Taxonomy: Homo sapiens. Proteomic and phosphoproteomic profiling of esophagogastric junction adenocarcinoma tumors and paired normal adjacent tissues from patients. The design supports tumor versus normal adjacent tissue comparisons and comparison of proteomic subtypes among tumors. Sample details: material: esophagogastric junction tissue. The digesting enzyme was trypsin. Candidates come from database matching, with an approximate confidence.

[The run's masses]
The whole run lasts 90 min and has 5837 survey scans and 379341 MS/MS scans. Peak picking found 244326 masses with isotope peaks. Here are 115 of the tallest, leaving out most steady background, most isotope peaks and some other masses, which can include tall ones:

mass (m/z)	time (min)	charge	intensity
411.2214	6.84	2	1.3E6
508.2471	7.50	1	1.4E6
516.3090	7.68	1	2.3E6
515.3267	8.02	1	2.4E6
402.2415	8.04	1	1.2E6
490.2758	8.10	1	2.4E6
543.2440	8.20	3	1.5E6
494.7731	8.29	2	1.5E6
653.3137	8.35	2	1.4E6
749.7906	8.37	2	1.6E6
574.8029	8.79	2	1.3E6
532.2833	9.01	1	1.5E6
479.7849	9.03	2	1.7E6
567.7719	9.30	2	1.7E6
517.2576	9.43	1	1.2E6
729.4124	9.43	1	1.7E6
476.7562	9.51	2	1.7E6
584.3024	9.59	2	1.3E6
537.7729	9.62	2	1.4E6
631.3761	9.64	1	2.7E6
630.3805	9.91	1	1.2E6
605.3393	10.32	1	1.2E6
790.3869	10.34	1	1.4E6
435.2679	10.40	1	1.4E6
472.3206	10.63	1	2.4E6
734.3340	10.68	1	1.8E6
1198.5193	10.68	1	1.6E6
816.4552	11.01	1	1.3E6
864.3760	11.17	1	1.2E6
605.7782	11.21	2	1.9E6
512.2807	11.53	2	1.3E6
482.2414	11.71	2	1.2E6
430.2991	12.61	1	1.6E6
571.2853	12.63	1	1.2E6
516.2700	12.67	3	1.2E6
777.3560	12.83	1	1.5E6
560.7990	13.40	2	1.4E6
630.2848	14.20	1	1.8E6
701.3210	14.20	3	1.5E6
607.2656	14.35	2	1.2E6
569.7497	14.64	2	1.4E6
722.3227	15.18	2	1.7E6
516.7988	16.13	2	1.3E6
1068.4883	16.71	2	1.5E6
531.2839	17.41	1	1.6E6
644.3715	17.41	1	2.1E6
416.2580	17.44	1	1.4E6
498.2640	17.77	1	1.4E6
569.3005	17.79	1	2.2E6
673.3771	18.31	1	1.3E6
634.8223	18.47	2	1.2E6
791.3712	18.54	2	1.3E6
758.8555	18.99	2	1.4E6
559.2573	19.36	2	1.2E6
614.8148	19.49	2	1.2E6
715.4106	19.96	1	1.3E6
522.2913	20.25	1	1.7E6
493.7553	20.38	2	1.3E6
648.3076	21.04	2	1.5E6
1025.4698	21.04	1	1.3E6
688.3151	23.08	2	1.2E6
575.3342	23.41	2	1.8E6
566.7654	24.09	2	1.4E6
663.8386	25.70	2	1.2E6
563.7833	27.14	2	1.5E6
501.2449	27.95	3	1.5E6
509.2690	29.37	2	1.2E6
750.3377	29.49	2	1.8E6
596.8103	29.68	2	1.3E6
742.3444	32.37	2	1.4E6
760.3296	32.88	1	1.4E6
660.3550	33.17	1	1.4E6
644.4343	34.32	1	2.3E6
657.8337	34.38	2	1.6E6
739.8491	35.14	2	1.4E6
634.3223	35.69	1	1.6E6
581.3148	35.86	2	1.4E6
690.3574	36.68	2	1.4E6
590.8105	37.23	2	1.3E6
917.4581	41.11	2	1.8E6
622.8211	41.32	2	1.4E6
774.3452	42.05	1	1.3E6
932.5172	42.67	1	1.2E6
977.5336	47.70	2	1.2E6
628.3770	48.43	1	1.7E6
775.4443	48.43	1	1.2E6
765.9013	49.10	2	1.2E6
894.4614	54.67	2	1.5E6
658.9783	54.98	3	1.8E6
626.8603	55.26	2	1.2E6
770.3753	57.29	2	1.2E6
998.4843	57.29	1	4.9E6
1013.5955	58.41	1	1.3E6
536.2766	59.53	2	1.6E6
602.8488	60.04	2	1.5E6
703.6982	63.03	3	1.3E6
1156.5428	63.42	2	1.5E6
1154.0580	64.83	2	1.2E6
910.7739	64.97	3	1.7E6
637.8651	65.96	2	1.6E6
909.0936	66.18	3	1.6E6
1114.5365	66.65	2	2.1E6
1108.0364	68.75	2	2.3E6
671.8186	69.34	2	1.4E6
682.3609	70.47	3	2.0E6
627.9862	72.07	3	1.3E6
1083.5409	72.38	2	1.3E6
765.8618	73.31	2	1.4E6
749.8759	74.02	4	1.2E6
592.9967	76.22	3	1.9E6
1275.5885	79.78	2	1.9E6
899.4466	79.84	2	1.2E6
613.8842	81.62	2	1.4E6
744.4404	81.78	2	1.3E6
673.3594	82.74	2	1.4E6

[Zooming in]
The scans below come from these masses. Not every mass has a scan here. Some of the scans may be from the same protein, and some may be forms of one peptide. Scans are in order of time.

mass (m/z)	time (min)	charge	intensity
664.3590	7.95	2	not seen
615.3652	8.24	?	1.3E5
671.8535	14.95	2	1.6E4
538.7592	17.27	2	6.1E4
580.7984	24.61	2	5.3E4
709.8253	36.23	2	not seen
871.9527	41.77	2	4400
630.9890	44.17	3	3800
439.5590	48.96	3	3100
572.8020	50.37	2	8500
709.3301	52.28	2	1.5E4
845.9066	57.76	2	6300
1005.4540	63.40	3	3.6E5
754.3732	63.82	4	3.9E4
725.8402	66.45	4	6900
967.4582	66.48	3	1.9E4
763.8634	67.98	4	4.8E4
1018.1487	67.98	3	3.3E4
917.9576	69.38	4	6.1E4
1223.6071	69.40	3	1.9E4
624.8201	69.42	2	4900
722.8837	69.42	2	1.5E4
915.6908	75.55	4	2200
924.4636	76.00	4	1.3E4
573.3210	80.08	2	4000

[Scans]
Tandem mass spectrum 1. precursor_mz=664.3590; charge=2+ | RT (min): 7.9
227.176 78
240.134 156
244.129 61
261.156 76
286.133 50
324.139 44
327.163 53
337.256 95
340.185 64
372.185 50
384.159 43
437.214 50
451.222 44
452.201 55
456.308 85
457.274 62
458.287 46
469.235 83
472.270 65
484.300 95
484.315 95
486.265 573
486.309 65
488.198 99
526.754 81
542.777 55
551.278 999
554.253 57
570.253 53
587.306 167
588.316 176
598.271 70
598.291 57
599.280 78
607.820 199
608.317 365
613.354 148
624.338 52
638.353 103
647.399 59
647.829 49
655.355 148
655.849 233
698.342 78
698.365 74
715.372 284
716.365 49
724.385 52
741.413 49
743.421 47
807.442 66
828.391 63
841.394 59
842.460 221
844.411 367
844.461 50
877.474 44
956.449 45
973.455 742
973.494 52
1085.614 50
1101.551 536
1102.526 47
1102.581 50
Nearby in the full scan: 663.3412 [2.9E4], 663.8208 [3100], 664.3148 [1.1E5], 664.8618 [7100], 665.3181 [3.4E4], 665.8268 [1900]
Peak labels:
- 261.156: y2 +NK
- 486.265: y4 +PQ
- 715.372: y6 +QT
- 844.411: y7 +E
- 973.455: y8 +E
- 1101.551: y9 +K
- 551.278: y9 2+
- 607.820: y10 2+ +L
- 227.176: b2 +LL
- 484.315: b4 +KE
- 613.354: b5 +E
- 741.413: b6 +Q
- 842.460: b7 +T
- 244.129: y2-NH3
- 372.185: y3-NH3
- 469.235: y4-NH3
- 698.342: y6-NH3
- 337.256: b3-H2O
- 724.385: b6-NH3
- 655.355: parent-H2O 2+
- 655.849: parent-NH3 2+
- 327.163: int(QTP)
- 488.198: int(EEQT)
Candidate: LLKEEQTPQNK, probability 99%

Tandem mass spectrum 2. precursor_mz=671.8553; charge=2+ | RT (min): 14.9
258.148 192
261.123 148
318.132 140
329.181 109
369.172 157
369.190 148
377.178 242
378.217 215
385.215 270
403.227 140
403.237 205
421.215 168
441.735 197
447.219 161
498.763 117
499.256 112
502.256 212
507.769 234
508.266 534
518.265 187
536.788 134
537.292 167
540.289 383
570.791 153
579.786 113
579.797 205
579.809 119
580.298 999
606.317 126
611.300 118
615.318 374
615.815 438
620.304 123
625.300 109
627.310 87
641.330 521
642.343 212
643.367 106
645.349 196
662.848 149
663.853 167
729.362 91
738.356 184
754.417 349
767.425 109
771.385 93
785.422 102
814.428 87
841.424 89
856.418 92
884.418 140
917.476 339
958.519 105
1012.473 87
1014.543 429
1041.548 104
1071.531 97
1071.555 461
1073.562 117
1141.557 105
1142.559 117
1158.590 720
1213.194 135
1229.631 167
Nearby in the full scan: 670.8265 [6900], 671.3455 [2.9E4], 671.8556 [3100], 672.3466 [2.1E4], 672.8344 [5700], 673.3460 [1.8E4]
Peak labels:
- 403.227: y3 +QQK
- 540.289: y4 +H
- 641.330: y5 +T
- 754.417: y6 +L
- 917.476: y7 +Y
- 1014.543: y8 +P
- 507.769: y8 2+
- 1071.555: y9 +G
- 1158.590: y10 +S
- 579.797: y10 2+
- 1229.631: y11 +A
- 615.318: y11 2+
- 329.181: b4
- 258.148: y2-NH3
- 385.215: y3-H2O
- 498.763: y8-H2O 2+
- 499.256: y8-NH3 2+
- 1141.557: y10-NH3
- 570.791: y10-H2O 2+
- 606.317: y11-H2O 2+
- 785.422: b8-H2O
- 662.848: parent-H2O 2+
- 261.123: int(PY)
- 615.815: y11 2+ isotope
- 1142.559: y10-NH3 isotope
Candidate: LASGPYLTHQQK, probability 99%

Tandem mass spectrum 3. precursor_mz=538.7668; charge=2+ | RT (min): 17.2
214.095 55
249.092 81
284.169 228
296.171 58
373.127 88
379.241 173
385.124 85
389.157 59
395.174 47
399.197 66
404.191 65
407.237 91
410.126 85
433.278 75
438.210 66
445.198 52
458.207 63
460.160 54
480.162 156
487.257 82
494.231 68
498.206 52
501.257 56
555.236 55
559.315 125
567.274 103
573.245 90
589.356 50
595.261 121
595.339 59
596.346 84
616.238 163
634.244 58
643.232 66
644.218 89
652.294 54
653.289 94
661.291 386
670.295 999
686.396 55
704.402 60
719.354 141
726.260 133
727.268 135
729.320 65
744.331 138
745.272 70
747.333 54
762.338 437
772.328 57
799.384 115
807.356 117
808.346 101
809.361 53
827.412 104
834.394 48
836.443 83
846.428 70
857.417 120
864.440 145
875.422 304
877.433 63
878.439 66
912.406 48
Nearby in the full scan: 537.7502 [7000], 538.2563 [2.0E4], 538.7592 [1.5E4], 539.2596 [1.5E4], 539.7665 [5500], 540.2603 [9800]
Peak labels:
- 373.127: y3 +C(cam)HG
- 460.160: y4 +S
- 573.245: y5 +L
- 670.295: y6 +P
- 807.356: y7 +H
- 407.237: b4
- 704.402: b7 +PLS
- 864.440: b8 +C(cam)
- 501.257: b9 2+ +H
- 555.236: y5-H2O
- 652.294: y6-H2O
- 395.174: y7-H2O 2+
- 686.396: b7-H2O
- 846.428: b8-H2O
- 836.443: a8
- 458.207: int(PLSC(cam))
- 595.261: int(PLSC(cam)H)
Candidate: LGVHPLSC(cam)HG, probability 99%

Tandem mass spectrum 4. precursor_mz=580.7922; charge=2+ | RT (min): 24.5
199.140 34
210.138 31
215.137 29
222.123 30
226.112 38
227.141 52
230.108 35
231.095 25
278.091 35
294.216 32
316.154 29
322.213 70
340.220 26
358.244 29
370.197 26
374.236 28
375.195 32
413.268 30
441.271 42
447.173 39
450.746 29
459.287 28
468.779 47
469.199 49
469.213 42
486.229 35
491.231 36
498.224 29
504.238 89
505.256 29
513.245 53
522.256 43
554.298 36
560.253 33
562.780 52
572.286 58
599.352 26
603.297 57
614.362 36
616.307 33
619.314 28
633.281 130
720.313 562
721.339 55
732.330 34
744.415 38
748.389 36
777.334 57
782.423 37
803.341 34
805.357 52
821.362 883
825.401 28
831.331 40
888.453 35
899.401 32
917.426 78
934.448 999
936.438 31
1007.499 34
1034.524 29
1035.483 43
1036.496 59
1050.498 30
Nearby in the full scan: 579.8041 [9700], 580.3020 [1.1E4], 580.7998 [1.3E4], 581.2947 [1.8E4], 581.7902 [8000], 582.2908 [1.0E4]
Peak labels:
- 375.195: y3 +EAR
- 504.238: y4 +E
- 633.281: y5 +E
- 720.313: y6 +S
- 821.362: y7 +T
- 934.448: y8 +L
- 1035.483: y9 +T
- 227.141: b2 +(+26)-VT
- 340.220: b3 +L
- 441.271: b4 +T
- 486.229: y4-H2O
- 803.341: y7-H2O
- 917.426: y8-NH3
- 322.213: b3-H2O
- 199.140: a2
- 572.286: parent-NH3 2+
- 215.137: int(TL)
- 447.173: int(TSEE)
Candidate: (+26)-VTLTSEEEAR, probability 80% / something else, probability 20%

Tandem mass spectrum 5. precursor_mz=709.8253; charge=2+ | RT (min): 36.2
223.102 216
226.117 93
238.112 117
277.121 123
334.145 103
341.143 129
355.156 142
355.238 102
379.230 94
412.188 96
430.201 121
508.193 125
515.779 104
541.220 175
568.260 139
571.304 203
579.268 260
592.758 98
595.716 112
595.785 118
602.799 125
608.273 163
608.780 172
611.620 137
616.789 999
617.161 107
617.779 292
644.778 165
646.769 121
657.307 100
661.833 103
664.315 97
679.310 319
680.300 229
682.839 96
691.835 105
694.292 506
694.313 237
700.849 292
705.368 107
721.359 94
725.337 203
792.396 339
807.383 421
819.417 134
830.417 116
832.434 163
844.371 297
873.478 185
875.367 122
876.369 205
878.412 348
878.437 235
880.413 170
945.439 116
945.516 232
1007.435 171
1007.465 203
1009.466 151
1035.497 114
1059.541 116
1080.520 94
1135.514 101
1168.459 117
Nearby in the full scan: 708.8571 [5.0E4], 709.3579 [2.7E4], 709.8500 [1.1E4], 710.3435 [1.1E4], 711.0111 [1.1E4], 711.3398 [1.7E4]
Peak labels:
- 579.268: y4
- 694.292: y5 +N(deam)
- 807.383: y6 +I
- 878.412: y7 +A
- 1007.465: y8 +E
- 1135.514: y9 +Q
- 568.260: y9 2+
- 616.789: y10 2+ +P
- 412.188: b4
- 541.220: b5 +E
- 725.337: b7 +AI
- 608.273: y10-NH3 2+
- 341.143: int(DPQ)
- 355.156: int(PQE)
- 608.780: y10-NH3 2+ isotope
Candidate: ADPQEAIN(deam)C(cam)LMR, probability 99%

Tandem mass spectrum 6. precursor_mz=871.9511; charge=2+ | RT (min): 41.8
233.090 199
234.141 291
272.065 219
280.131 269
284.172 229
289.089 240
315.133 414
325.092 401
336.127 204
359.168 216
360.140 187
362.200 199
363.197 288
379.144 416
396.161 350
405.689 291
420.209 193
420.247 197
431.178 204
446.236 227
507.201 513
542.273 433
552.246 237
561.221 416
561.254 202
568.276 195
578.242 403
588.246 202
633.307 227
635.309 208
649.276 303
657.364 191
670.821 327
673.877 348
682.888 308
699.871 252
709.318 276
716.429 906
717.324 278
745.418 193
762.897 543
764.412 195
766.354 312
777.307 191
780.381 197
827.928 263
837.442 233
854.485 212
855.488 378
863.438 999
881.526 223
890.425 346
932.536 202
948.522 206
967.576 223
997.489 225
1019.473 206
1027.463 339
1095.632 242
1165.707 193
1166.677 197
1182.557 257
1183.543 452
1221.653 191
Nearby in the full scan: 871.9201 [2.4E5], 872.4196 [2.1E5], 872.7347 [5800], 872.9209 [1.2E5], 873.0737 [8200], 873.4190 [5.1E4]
Peak labels:
- 234.141: y2 +SK
- 362.200: y3 +Q
- 716.429: y6 +LQL
- 682.888: y12 2+
- 762.897: y13 2+ +C(cam)
- 379.144: b3 +AFC(cam)
- 507.201: b4 +Q
- 578.242: b5 +A
- 649.276: b6 +A
- 890.425: b8 +QL
- 1027.463: b9 +H
- 673.877: y12-H2O 2+
- 827.928: y14-NH3 2+
- 561.221: b5-NH3
- 863.438: parent-NH3 2+
Candidate: AFC(cam)QAAQLHLQLQSK, probability 98%

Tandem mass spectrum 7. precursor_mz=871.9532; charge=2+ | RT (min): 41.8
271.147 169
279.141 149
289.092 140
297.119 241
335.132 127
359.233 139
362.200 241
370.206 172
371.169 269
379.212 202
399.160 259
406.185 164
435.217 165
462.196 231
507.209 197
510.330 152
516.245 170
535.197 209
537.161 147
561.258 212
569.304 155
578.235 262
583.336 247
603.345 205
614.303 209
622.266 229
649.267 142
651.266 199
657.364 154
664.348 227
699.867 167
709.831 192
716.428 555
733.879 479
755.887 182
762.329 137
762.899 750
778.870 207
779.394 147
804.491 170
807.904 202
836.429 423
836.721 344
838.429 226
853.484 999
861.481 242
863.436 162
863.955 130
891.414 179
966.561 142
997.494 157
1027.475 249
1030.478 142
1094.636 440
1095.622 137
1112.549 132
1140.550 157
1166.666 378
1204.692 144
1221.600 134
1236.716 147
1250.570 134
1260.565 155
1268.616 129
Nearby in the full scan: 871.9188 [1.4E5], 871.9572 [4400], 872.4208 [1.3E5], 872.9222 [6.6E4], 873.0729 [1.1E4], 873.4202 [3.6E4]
Same precursor as scan 6 and at about the same time. The peaks in common include scan 6's b4, b5, b6, b9, y3, y6 and y13 2+.
Peak labels:
- 362.200: y3 +QSK
- 603.345: y5 +QL
- 716.428: y6 +L
- 853.484: y7 +H
- 966.561: y8 +L
- 1094.636: y9 +Q
- 583.336: y10 2+ +A
- 1236.716: y11 +A
- 762.899: y13 2+ +C(cam)Q
- 836.429: y14 2+ +F
- 507.209: b4
- 578.235: b5 +A
- 649.267: b6 +A
- 1027.475: b9 +QLH
- 1140.550: b10 +L
- 1268.616: b11 +Q
- 863.436: parent-NH3 2+
- 370.206: int(QLQ)
Candidate: AFC(cam)QAAQLHLQLQSK, probability 99%

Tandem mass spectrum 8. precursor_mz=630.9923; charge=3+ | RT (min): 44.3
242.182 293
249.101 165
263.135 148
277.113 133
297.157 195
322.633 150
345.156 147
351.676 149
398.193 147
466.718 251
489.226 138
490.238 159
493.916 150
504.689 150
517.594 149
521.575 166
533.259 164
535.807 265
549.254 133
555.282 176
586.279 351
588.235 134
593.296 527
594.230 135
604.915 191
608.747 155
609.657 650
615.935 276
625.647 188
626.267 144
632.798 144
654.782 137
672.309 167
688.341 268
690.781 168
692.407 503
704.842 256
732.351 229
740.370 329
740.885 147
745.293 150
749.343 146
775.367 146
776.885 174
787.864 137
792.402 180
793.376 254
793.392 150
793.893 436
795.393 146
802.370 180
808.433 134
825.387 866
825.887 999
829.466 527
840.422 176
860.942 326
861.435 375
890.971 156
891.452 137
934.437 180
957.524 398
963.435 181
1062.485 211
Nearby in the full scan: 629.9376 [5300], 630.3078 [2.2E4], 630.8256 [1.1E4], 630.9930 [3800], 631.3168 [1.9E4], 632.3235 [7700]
Peak labels:
- 692.407: y6
- 829.466: y7 +H
- 957.524: y8 +Q
- 535.807: y9 2+ +L
- 732.351: y12 2+ +MM(ox)D
- 825.387: y14 2+ +GE
- 593.296: y15 3+ +K
- 242.182: b2 +LK
- 934.437: b8
- 1062.485: b9 +Q
- 672.309: b12 2+ +HGS
- 802.370: b14 2+ +LF
- 787.864: y13-H2O 2+
- 793.392: y14-CH4SO 2+
- 345.156: b6-NH3 2+
- 793.376: b14-H2O 2+
- 609.657: parent-CH4SO 3+
- 825.887: y14 2+ isotope
Candidate: LKGEMM(ox)DLQHGSLFLR, probability 60% / LKGEM(ox)MDLQHGSLFLR, probability 35%
The site of the modification is ambiguous.

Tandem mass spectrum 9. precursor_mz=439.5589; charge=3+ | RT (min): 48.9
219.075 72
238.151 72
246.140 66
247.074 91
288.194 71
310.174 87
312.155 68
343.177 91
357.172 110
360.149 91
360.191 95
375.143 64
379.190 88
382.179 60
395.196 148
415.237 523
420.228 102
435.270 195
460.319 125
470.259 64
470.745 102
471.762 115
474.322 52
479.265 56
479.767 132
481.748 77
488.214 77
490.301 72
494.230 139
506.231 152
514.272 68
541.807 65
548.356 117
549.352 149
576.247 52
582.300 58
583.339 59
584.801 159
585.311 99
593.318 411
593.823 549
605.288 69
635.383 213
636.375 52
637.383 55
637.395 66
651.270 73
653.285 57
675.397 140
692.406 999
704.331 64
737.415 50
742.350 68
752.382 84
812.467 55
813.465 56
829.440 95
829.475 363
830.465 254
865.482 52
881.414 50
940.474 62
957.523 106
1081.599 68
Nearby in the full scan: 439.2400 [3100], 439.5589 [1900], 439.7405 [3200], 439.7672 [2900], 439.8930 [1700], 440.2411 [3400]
Peak labels:
- 435.270: y3 +FLR
- 548.356: y4 +L
- 635.383: y5 +S
- 692.406: y6 +G
- 415.237: y7 2+ +H
- 957.523: y8 +Q
- 479.265: y8 2+
- 593.318: y10 2+ +DL
- 247.074: b2 +MD
- 488.214: b4 +LQ
- 470.259: y8-H2O 2+
- 584.801: y10-NH3 2+
- 506.231: b9-H2O 2+
- 494.230: int(DLQH)
- 593.823: y10 2+ isotope
Candidate: MDLQHGSLFLR, probability 99%

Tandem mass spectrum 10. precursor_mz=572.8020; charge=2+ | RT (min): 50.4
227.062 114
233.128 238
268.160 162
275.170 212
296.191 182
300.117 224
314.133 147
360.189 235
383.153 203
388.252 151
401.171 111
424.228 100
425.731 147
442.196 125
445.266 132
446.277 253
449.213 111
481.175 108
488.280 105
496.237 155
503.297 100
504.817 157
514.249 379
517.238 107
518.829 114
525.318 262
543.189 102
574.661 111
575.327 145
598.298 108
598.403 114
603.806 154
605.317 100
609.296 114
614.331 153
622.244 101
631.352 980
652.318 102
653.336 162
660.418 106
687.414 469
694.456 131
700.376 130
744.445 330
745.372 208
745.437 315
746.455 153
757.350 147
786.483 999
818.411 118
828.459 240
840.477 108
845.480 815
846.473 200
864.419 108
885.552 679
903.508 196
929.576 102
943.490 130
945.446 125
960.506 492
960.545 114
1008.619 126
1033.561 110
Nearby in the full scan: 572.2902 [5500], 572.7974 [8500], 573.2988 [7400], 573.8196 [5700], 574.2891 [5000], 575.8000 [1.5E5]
Peak labels:
- 275.170: y2 +QK
- 388.252: y3 +I
- 445.266: y4 +G
- 631.352: y5 +W
- 744.445: y6 +L
- 845.480: y7 +T
- 960.506: y8 +D
- 300.117: b3 +(+26)-SAD
- 401.171: b4 +T
- 514.249: b5 +L
- 757.350: b7 +WG
- 614.331: y5-NH3
- 828.459: y7-NH3
- 943.490: y8-NH3
- 383.153: b4-H2O
- 496.237: b5-H2O
Candidate: (+26)-SADTLWGIQK, probability 90%

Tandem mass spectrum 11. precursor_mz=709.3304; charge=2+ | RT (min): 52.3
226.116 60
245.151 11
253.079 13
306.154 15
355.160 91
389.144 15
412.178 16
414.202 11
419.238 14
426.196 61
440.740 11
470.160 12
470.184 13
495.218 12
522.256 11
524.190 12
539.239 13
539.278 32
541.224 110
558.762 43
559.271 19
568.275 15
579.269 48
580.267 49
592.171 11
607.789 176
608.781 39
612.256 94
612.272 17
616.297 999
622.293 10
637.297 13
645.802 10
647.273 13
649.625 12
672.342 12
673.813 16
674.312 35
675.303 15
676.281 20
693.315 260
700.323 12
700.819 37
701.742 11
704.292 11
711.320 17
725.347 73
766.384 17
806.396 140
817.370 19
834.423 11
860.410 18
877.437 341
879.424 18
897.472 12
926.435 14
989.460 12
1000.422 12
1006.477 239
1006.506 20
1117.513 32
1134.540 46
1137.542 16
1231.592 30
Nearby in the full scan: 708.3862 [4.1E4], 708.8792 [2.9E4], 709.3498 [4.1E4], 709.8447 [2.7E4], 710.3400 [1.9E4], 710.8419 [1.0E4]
Compared with scan 5, this peptide measures about 0.99 Da lighter. Shared peaks include that scan's b4, b5, b7 and y4. Shifted by that mass: scan 5's y5 to 693.315, y6 to 806.396, y7 to 877.437, y8 to 1006.477, y9 to 1134.540.
Peak labels:
- 306.154: y2 +MR
- 419.238: y3 +L
- 579.269: y4 +C(cam)
- 693.315: y5 +N
- 806.396: y6 +I
- 877.437: y7 +A
- 1006.477: y8 +E
- 1134.540: y9 +Q
- 1231.592: y10 +P
- 616.297: y10 2+
- 673.813: y11 2+ +D
- 412.178: b4
- 541.224: b5 +E
- 612.256: b6 +A
- 725.347: b7 +I
- 676.281: y5-NH3
- 860.410: y7-NH3
- 989.460: y8-NH3
- 1117.513: y9-NH3
- 558.762: y9-H2O 2+
- 559.271: y9-NH3 2+
- 607.789: y10-NH3 2+
- 524.190: b5-NH3
- 700.323: parent-H2O 2+
- 700.819: parent-NH3 2+
- 226.116: int(PQ)
- 355.160: int(PQE)
- 426.196: int(PQEA)
- 470.184: int(DPQE)
- 539.278: int(PQEAI)
Candidate: ADPQEAINC(cam)LMR, probability 99%

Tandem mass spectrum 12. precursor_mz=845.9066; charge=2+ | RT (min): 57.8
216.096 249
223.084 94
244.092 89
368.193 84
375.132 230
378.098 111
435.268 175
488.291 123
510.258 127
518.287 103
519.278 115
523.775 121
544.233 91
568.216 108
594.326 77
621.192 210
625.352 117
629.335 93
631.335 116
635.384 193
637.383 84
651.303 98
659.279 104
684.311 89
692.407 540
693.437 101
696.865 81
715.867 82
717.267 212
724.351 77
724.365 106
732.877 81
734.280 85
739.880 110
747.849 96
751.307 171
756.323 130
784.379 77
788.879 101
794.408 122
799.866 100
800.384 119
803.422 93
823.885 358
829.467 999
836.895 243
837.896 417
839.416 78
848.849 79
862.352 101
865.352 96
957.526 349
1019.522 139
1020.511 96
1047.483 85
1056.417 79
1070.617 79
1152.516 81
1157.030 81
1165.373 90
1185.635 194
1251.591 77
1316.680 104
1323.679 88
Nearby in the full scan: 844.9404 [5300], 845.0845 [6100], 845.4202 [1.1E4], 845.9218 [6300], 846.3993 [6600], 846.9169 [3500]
Relative to scan 9, this peptide measures about 374.14 Da heavier. Shared peaks include scan 9's y3, y5, y6 and y8. Shifted by that mass: that scan's b4 to 862.352 (b7 here).
Peak labels:
- 435.268: y3 +FLR
- 635.384: y5 +SL
- 692.407: y6 +G
- 829.467: y7 +H
- 957.526: y8 +Q
- 1070.617: y9 +L
- 1185.635: y10 +D
- 1316.680: y11 +M
- 724.365: y12 2+ +M
- 788.879: y13 2+ +E
- 244.092: b2 +(cam)-GE
- 375.132: b3 +M
- 621.192: b5 +MD
- 734.280: b6 +L
- 862.352: b7 +Q
- 1056.417: b9 +HG
- 216.096: a2
- 836.895: parent-H2O 2+
Candidate: (cam)-GEMMDLQHGSLFLR, probability 85% / something else, probability 15%

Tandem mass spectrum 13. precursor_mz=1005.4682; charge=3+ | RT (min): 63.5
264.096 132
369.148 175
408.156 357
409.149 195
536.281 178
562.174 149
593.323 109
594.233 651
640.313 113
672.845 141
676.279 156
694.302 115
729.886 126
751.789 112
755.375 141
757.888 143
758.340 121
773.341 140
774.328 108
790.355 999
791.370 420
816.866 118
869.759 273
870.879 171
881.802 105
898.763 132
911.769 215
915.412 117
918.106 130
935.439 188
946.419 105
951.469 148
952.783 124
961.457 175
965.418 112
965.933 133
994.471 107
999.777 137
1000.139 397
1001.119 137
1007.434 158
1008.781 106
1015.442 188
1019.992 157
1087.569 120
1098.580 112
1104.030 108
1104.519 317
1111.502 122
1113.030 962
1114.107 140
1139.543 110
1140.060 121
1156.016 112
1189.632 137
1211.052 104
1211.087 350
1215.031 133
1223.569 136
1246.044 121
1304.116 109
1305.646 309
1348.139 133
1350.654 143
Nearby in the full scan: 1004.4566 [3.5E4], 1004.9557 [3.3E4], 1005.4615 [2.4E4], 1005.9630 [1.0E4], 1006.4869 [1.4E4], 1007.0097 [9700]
Peak labels:
- 408.156: y4
- 594.233: y5 +W
- 790.355: y7 +PV
- 1156.016: y21 2+
- 1019.992: b19 2+
- 1113.030: b21 2+ +SV
- 1211.087: b23 2+ +PV
- 1304.116: b24 2+ +W
- 676.279: y6-NH3
- 773.341: y7-NH3
- 1104.030: b21-H2O 2+
Candidate: LGVHPLSC(cam)HGWVLGEHGDSSVPVWSGMN, probability 60% / something else, probability 40%

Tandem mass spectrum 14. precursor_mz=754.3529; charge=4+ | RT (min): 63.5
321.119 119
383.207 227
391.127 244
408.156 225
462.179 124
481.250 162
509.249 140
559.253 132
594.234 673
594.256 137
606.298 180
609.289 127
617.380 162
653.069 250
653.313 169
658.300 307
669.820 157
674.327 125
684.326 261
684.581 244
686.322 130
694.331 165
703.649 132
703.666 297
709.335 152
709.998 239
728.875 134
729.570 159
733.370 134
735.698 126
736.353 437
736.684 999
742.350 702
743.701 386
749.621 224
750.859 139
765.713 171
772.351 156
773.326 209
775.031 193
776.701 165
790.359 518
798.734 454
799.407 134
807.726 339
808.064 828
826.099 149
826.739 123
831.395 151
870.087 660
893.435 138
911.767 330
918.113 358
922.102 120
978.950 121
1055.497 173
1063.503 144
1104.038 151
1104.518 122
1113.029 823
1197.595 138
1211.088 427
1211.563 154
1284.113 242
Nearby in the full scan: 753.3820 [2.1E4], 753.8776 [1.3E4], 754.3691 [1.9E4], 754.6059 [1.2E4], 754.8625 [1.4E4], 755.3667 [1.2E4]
Peak labels:
- 321.119: y3 +GMN
- 408.156: y4 +S
- 594.234: y5 +W
- 790.359: y7 +PV
- 1063.503: y10 +SSV
- 978.950: y18 2+
- 617.380: b6
- 728.875: b13 2+
- 709.335: b20 3+
- 1113.029: b21 2+ +V
- 742.350: b21 3+
- 1211.088: b23 2+ +PV
- 807.726: b23 3+
- 391.127: y4-NH3
- 772.351: y7-H2O
- 773.326: y7-NH3
- 1104.038: b21-H2O 2+
- 383.207: int(PVW)
- 462.179: int(WSGM)
- 658.300: int(PVWSGM)
- 808.064: b23 3+ isotope
Candidate: LGVHPLSC(cam)HGWVLGEHGDSSVPVWSGMN, probability 90%

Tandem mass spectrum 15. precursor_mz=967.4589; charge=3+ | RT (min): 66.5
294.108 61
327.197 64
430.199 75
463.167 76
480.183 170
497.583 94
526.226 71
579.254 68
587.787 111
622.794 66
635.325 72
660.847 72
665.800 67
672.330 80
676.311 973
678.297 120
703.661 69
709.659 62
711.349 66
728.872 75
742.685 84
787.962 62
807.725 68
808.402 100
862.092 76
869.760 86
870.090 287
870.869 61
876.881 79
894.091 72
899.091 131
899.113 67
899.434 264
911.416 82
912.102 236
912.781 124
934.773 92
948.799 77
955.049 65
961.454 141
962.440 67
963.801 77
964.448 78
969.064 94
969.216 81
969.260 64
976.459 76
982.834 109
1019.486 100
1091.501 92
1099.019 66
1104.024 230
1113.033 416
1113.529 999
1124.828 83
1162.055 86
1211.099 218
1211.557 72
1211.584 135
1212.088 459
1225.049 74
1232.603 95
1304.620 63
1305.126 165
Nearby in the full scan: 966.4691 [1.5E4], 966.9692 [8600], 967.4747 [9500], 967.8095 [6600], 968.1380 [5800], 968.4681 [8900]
Relative to scan 14, this peptide measures about 114.03 Da lighter. Recurring here: scan 14's b13 2+, b21 2+ and b23 2+.
Peak labels:
- 294.108: y3 +SGM
- 480.183: y4 +W
- 579.254: y5 +V
- 676.311: y6 +P
- 622.794: b11 2+
- 672.330: b12 2+ +V
- 728.872: b13 2+ +L
- 976.459: b18 2+
- 1113.033: b21 2+ +SSV
- 1211.099: b23 2+ +PV
- 1104.024: b21-H2O 2+
- 961.454: parent-H2O 3+
- 1113.529: b21 2+ isotope
Candidate: LGVHPLSC(cam)HGWVLGEHGDSSVPVWSGM, probability 90%

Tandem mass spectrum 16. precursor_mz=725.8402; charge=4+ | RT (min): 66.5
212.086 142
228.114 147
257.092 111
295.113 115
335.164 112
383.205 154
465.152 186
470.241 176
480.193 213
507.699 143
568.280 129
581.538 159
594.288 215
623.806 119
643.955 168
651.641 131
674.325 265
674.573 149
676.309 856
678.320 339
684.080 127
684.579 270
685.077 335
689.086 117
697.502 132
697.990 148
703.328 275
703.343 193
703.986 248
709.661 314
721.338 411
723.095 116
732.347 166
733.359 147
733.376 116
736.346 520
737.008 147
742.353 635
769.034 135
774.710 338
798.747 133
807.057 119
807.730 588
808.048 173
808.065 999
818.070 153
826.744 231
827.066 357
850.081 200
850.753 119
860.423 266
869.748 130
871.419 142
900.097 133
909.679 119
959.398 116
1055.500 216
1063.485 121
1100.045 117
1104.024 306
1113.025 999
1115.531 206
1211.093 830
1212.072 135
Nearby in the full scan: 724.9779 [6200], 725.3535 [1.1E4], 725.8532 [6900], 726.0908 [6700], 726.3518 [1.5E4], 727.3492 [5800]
Peak labels:
- 480.193: y4
- 676.309: y6 +PV
- 1063.485: b20 2+
- 1113.025: b21 2+ +V
- 742.353: b21 3+
- 774.710: b22 3+ +P
- 1211.093: b23 2+ +V
- 807.730: b23 3+
- 869.748: b24 3+ +W
- 1104.024: b21-H2O 2+
- 721.338: parent-H2O 4+
- 383.205: int(PVW)
- 470.241: int(PVWS)
- 808.065: b23 3+ isotope
Candidate: LGVHPLSC(cam)HGWVLGEHGDSSVPVWSGM, probability 45% / something else, probability 55%

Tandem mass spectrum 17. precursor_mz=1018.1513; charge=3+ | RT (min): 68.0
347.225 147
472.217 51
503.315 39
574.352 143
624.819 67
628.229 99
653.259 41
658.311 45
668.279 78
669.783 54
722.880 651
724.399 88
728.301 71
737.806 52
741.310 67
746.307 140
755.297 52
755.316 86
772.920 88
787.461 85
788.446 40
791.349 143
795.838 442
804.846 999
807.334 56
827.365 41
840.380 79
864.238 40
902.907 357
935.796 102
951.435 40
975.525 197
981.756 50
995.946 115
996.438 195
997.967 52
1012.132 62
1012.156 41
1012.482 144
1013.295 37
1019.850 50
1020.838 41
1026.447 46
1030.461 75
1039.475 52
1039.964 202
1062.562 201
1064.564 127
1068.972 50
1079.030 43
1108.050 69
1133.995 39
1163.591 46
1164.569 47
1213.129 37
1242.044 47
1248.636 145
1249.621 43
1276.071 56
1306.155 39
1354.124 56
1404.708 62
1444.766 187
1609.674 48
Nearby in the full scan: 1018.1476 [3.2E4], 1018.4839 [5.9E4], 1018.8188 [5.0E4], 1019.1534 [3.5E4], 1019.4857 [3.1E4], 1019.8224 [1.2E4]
Peak labels:
- 347.225: y3 +SLK
- 503.315: y5 +GV
- 574.352: y6 +A
- 787.461: y8 +NV
- 975.525: y10 +GM
- 1062.562: y11 +S
- 1248.636: y12 +W
- 624.819: y12 2+
- 1444.766: y14 +PV
- 722.880: y14 2+
- 1163.591: y23 2+
- 1213.129: y24 2+ +V
- 1306.155: y25 2+ +W
- 935.796: y27 3+ +HG
- 628.229: b5
- 840.380: b7 +VL
- 1026.447: b9 +GE
- 668.279: b12 2+ +HGD
- 755.316: b14 2+ +SS
- 804.846: b15 2+ +V
- 902.907: b17 2+ +PV
- 995.946: b18 2+ +W
- 1039.475: b19 2+ +S
- 746.307: b14-H2O 2+
- 795.838: b15-H2O 2+
- 1030.461: b19-H2O 2+
- 1012.156: parent-H2O 3+
- 1012.482: parent-NH3 3+
Candidate: SC(cam)HGWVLGEHGDSSVPVWSGMNVAGVSLK, probability 99%

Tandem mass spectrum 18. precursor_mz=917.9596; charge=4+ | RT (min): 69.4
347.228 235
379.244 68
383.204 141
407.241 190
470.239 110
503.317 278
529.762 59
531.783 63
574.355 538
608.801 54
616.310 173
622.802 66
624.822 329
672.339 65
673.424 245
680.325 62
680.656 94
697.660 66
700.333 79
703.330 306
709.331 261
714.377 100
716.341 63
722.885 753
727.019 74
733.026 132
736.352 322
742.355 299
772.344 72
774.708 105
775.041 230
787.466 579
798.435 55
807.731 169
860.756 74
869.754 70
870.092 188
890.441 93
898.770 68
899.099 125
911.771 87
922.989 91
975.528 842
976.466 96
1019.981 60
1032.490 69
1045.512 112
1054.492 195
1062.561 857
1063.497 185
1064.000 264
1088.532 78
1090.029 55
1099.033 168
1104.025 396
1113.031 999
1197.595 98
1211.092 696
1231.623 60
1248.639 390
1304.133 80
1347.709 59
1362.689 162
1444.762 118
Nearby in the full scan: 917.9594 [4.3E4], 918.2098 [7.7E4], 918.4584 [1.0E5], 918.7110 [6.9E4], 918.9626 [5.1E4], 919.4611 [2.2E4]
Relative to scan 17, the neutral mass is about 616.38 Da heavier. The peaks in common include scan 17's y6, y8, y10, y11, y12, y12 2+, y14 and y14 2+. Moved by the same mass, divided by the ion's charge: scan 17's b12 2+ to 976.466 (b18 2+ here), b14 2+ to 1063.497 (b20 2+ here), b15 2+ to 1113.031 (b21 2+ here), b17 2+ to 1211.092 (b23 2+ here), b18 2+ to 1304.133 (b24 2+ here).
Peak labels:
- 347.228: y3 +SLK
- 503.317: y5 +GV
- 574.355: y6 +A
- 673.424: y7 +V
- 787.466: y8 +N
- 975.528: y10 +GM
- 1062.561: y11 +S
- 531.783: y11 2+
- 1248.639: y12 +W
- 624.822: y12 2+
- 1347.709: y13 +V
- 1444.762: y14 +P
- 722.885: y14 2+
- 407.241: b4
- 529.762: b10 2+
- 622.802: b11 2+ +W
- 672.339: b12 2+ +V
- 890.441: b16 2+
- 976.466: b18 2+ +GD
- 1019.981: b19 2+ +S
- 680.325: b19 3+
- 1063.497: b20 2+ +S
- 709.331: b20 3+
- 1113.031: b21 2+ +V
- 742.355: b21 3+
- 774.708: b22 3+ +P
- 1211.092: b23 2+ +V
- 807.731: b23 3+
- 1304.133: b24 2+ +W
- 869.754: b24 3+
- 898.770: b25 3+ +S
- 1032.490: b29 3+
- 1231.623: y12-NH3
- 616.310: y12-NH3 2+
- 714.377: y14-NH3 2+
- 1054.492: b20-H2O 2+
- 1104.025: b21-H2O 2+
- 379.244: a4
- 383.204: int(PVW)
- 470.239: int(PVWS)
- 680.656: b19 3+ isotope
- 775.041: b22 3+ isotope
- 870.092: b24 3+ isotope
- 899.099: b25 3+ isotope
- 1064.000: b20 2+ isotope
Candidate: LGVHPLSC(cam)HGWVLGEHGDSSVPVWSGMNVAGVSLK, probability 99%

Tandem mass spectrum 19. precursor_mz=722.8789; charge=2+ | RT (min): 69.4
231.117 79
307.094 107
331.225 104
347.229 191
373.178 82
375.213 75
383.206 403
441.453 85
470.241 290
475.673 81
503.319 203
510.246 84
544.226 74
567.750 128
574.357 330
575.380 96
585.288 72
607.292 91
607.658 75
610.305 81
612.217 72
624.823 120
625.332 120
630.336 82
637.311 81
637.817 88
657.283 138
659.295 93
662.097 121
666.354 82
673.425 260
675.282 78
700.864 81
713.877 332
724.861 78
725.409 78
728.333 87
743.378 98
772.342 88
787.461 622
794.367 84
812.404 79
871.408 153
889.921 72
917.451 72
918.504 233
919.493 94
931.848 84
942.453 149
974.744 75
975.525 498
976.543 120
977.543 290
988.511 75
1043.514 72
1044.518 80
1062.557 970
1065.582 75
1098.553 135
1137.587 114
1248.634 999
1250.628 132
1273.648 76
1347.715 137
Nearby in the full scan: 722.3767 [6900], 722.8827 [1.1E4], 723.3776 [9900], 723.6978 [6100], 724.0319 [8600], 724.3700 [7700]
Compared with scan 17, this peptide measures about 1607.69 Da lighter. Shared peaks include that scan's y3, y5, y6, y8, y10, y11, y12 and y12 2+.
Peak labels:
- 347.229: y3 +SLK
- 503.319: y5 +GV
- 574.357: y6 +A
- 673.425: y7 +V
- 787.461: y8 +N
- 918.504: y9 +M
- 975.525: y10 +G
- 1062.557: y11 +S
- 1248.634: y12 +W
- 624.823: y12 2+
- 1347.715: y13 +V
- 383.206: b3 +PVW
- 470.241: b4 +S
- 772.342: b7 +GMN
- 871.408: b8 +V
- 942.453: b9 +A
- 1098.553: b11 +GV
- 713.877: parent-H2O 2+
Candidate: PVWSGMNVAGVSLK, probability 99%

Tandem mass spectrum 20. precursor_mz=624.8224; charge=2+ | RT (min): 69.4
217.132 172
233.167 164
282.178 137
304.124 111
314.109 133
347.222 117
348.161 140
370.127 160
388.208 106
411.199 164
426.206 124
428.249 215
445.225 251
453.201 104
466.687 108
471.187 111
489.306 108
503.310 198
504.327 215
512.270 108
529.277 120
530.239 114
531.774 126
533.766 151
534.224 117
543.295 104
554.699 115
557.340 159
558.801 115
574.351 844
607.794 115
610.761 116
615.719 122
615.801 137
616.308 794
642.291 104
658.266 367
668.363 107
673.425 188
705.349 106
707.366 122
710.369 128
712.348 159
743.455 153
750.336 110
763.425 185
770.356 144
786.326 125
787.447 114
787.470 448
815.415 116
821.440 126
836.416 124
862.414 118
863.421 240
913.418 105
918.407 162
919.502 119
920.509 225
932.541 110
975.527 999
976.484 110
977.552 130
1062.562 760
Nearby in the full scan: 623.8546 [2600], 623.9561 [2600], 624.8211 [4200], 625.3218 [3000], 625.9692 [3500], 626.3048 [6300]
Against scan 19, the neutral mass is about 196.11 Da lighter. Recurring here: scan 19's y3, y5, y6, y7, y8, y10 and y11.
Peak labels:
- 347.222: y3 +SLK
- 503.310: y5 +GV
- 574.351: y6 +A
- 673.425: y7 +V
- 787.470: y8 +N
- 975.527: y10 +GM
- 1062.562: y11 +S
- 531.774: y11 2+
- 557.340: y6-NH3
- 658.266: b6-NH3
- 786.326: b8-NH3
- 616.308: parent-NH3 2+
Candidate: WSGMNVAGVSLK, probability 99%

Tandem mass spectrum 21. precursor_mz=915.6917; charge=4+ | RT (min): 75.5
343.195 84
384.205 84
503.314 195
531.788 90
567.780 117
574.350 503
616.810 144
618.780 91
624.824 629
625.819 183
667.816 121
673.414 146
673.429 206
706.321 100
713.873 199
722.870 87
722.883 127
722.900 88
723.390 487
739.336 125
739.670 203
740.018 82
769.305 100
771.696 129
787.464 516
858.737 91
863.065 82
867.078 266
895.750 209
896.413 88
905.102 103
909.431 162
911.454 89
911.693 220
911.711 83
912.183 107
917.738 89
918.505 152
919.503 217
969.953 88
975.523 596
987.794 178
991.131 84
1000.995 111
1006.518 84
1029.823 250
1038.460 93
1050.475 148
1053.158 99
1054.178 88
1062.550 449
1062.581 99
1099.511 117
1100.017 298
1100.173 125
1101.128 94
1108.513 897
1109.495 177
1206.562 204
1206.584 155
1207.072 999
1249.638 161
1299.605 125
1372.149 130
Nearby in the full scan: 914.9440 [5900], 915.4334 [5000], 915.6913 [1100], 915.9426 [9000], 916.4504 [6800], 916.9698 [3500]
Peak labels:
- 503.314: y5
- 574.350: y6 +A
- 673.429: y7 +V
- 787.464: y8 +N
- 918.505: y9 +M
- 975.523: y10 +G
- 1062.550: y11 +S
- 531.788: y11 2+
- 624.824: y12 2+ +W
- 722.883: y14 2+ +PV
- 667.816: b12 2+
- 706.321: b20 3+
- 1108.513: b21 2+ +V
- 739.336: b21 3+
- 771.696: b22 3+ +P
- 1206.584: b23 2+ +V
- 1299.605: b24 2+ +W
- 895.750: b25 3+ +S
- 1053.158: b30 3+
- 713.873: y14-H2O 2+
- 1099.511: b21-H2O 2+
- 911.454: parent-NH3 4+
- 739.670: b21 3+ isotope
- 911.711: parent-NH3 4+ isotope
- 1100.017: b21-H2O 2+ isotope
Candidate: LGVHPLSC(triox)HGWVLGEHGDSSVPVWSGMNVAGVSLK, probability 30% / something else, probability 70%

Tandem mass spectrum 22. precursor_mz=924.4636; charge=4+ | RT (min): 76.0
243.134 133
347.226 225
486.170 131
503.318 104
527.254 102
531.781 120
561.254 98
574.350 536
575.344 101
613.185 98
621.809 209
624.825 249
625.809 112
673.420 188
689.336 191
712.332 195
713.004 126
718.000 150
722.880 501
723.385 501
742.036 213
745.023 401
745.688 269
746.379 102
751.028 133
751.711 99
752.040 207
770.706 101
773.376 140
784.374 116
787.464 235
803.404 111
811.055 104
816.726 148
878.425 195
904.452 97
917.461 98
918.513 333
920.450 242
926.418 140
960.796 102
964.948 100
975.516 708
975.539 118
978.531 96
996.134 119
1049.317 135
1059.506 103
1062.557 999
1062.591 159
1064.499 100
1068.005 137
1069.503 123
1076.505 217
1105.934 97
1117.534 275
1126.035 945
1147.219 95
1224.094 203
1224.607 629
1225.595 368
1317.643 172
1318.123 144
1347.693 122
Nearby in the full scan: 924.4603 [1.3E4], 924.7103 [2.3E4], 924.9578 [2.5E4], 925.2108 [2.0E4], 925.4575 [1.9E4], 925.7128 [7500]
Peak labels: no assignments
Candidate: not identified

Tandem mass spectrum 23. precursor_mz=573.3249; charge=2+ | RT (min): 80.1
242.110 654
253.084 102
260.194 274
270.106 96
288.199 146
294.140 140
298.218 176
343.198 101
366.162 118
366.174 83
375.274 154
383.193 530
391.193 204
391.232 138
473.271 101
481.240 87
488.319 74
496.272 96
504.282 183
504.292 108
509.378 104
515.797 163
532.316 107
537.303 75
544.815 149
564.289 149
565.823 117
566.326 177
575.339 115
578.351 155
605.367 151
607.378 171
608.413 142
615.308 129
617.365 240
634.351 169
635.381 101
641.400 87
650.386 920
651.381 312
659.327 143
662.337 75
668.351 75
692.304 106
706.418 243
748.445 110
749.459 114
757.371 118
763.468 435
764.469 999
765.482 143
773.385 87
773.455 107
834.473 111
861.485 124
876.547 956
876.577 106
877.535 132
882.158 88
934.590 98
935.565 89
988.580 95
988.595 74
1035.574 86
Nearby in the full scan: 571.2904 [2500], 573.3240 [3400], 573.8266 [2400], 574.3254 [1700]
Peak labels:
- 260.194: y2 +LK
- 650.386: y5 +YNL
- 763.468: y6 +I
- 876.547: y7 +L
- 270.106: b2 +(+26)-DQ
- 383.193: b3 +L
- 496.272: b4 +I
- 659.327: b5 +Y
- 773.385: b6 +N
- 253.084: b2-NH3
- 366.162: b3-NH3
- 242.110: a2
- 391.193: int(IYN)
Candidate: (+26)-DQLIYNLLK, probability 80% / something else, probability 20%

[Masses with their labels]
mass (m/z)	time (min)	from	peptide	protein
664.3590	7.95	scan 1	LLKEEQTPQNK	LDHA
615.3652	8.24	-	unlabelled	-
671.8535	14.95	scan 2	LASGPYLTHQQK	NDUFB9
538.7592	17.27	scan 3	LGVHPLSC(cam)HG	LDHA
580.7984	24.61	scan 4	(+26)-VTLTSEEEAR (uncertain)	LDHA, if the peptide is right
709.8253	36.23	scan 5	ADPQEAIN(deam)C(cam)LMR	NAPA
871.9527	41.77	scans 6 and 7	AFC(cam)QAAQLHLQLQSK	NAPA
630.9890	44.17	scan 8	LKGEMM(ox)DLQHGSLFLR (site uncertain)	LDHA
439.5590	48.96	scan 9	MDLQHGSLFLR	LDHA
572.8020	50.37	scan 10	(+26)-SADTLWGIQK	LDHA
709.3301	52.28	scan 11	ADPQEAINC(cam)LMR	NAPA
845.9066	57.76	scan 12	(cam)-GEMMDLQHGSLFLR	LDHA
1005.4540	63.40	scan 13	LGVHPLSC(cam)HGWVLGEHGDSSVPVWSGMN (uncertain)	LDHA, if the peptide is right
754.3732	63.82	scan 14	LGVHPLSC(cam)HGWVLGEHGDSSVPVWSGMN	LDHA
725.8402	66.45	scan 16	LGVHPLSC(cam)HGWVLGEHGDSSVPVWSGM (only a guess)	LDHA, if the peptide is right
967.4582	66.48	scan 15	LGVHPLSC(cam)HGWVLGEHGDSSVPVWSGM	LDHA
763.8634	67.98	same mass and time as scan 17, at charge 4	SC(cam)HGWVLGEHGDSSVPVWSGMNVAGVSLK	LDHA
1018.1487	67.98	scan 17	SC(cam)HGWVLGEHGDSSVPVWSGMNVAGVSLK	LDHA
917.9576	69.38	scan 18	LGVHPLSC(cam)HGWVLGEHGDSSVPVWSGMNVAGVSLK	LDHA
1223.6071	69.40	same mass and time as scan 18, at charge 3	LGVHPLSC(cam)HGWVLGEHGDSSVPVWSGMNVAGVSLK	LDHA
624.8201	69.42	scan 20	WSGMNVAGVSLK	LDHA
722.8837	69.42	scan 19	PVWSGMNVAGVSLK	LDHA
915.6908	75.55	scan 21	LGVHPLSC(triox)HGWVLGEHGDSSVPVWSGMNVAGVSLK (only a guess)	LDHA, if the peptide is right
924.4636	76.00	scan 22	unlabelled	-
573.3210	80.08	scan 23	(+26)-DQLIYNLLK (uncertain)	LDHA, if the peptide is right

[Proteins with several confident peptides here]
- Scans 1, 3, 8, 9, 10, 12, 14, 15, 17, 18, 19 and 20: 12 peptides of L-lactate dehydrogenase A chain (LDHA, P00338). These scans cover residues 12-22, 58-73, 178-212 and 319-328 of its 332 residues. Scans 4, 13, 16, 21 and 23 may belong here too.
- Scans 5, 6, 7 and 11: 2 peptides of Alpha-soluble NSF attachment protein (NAPA, P54920). These scans cover residues 64-78 and 95-106 of its 295 residues.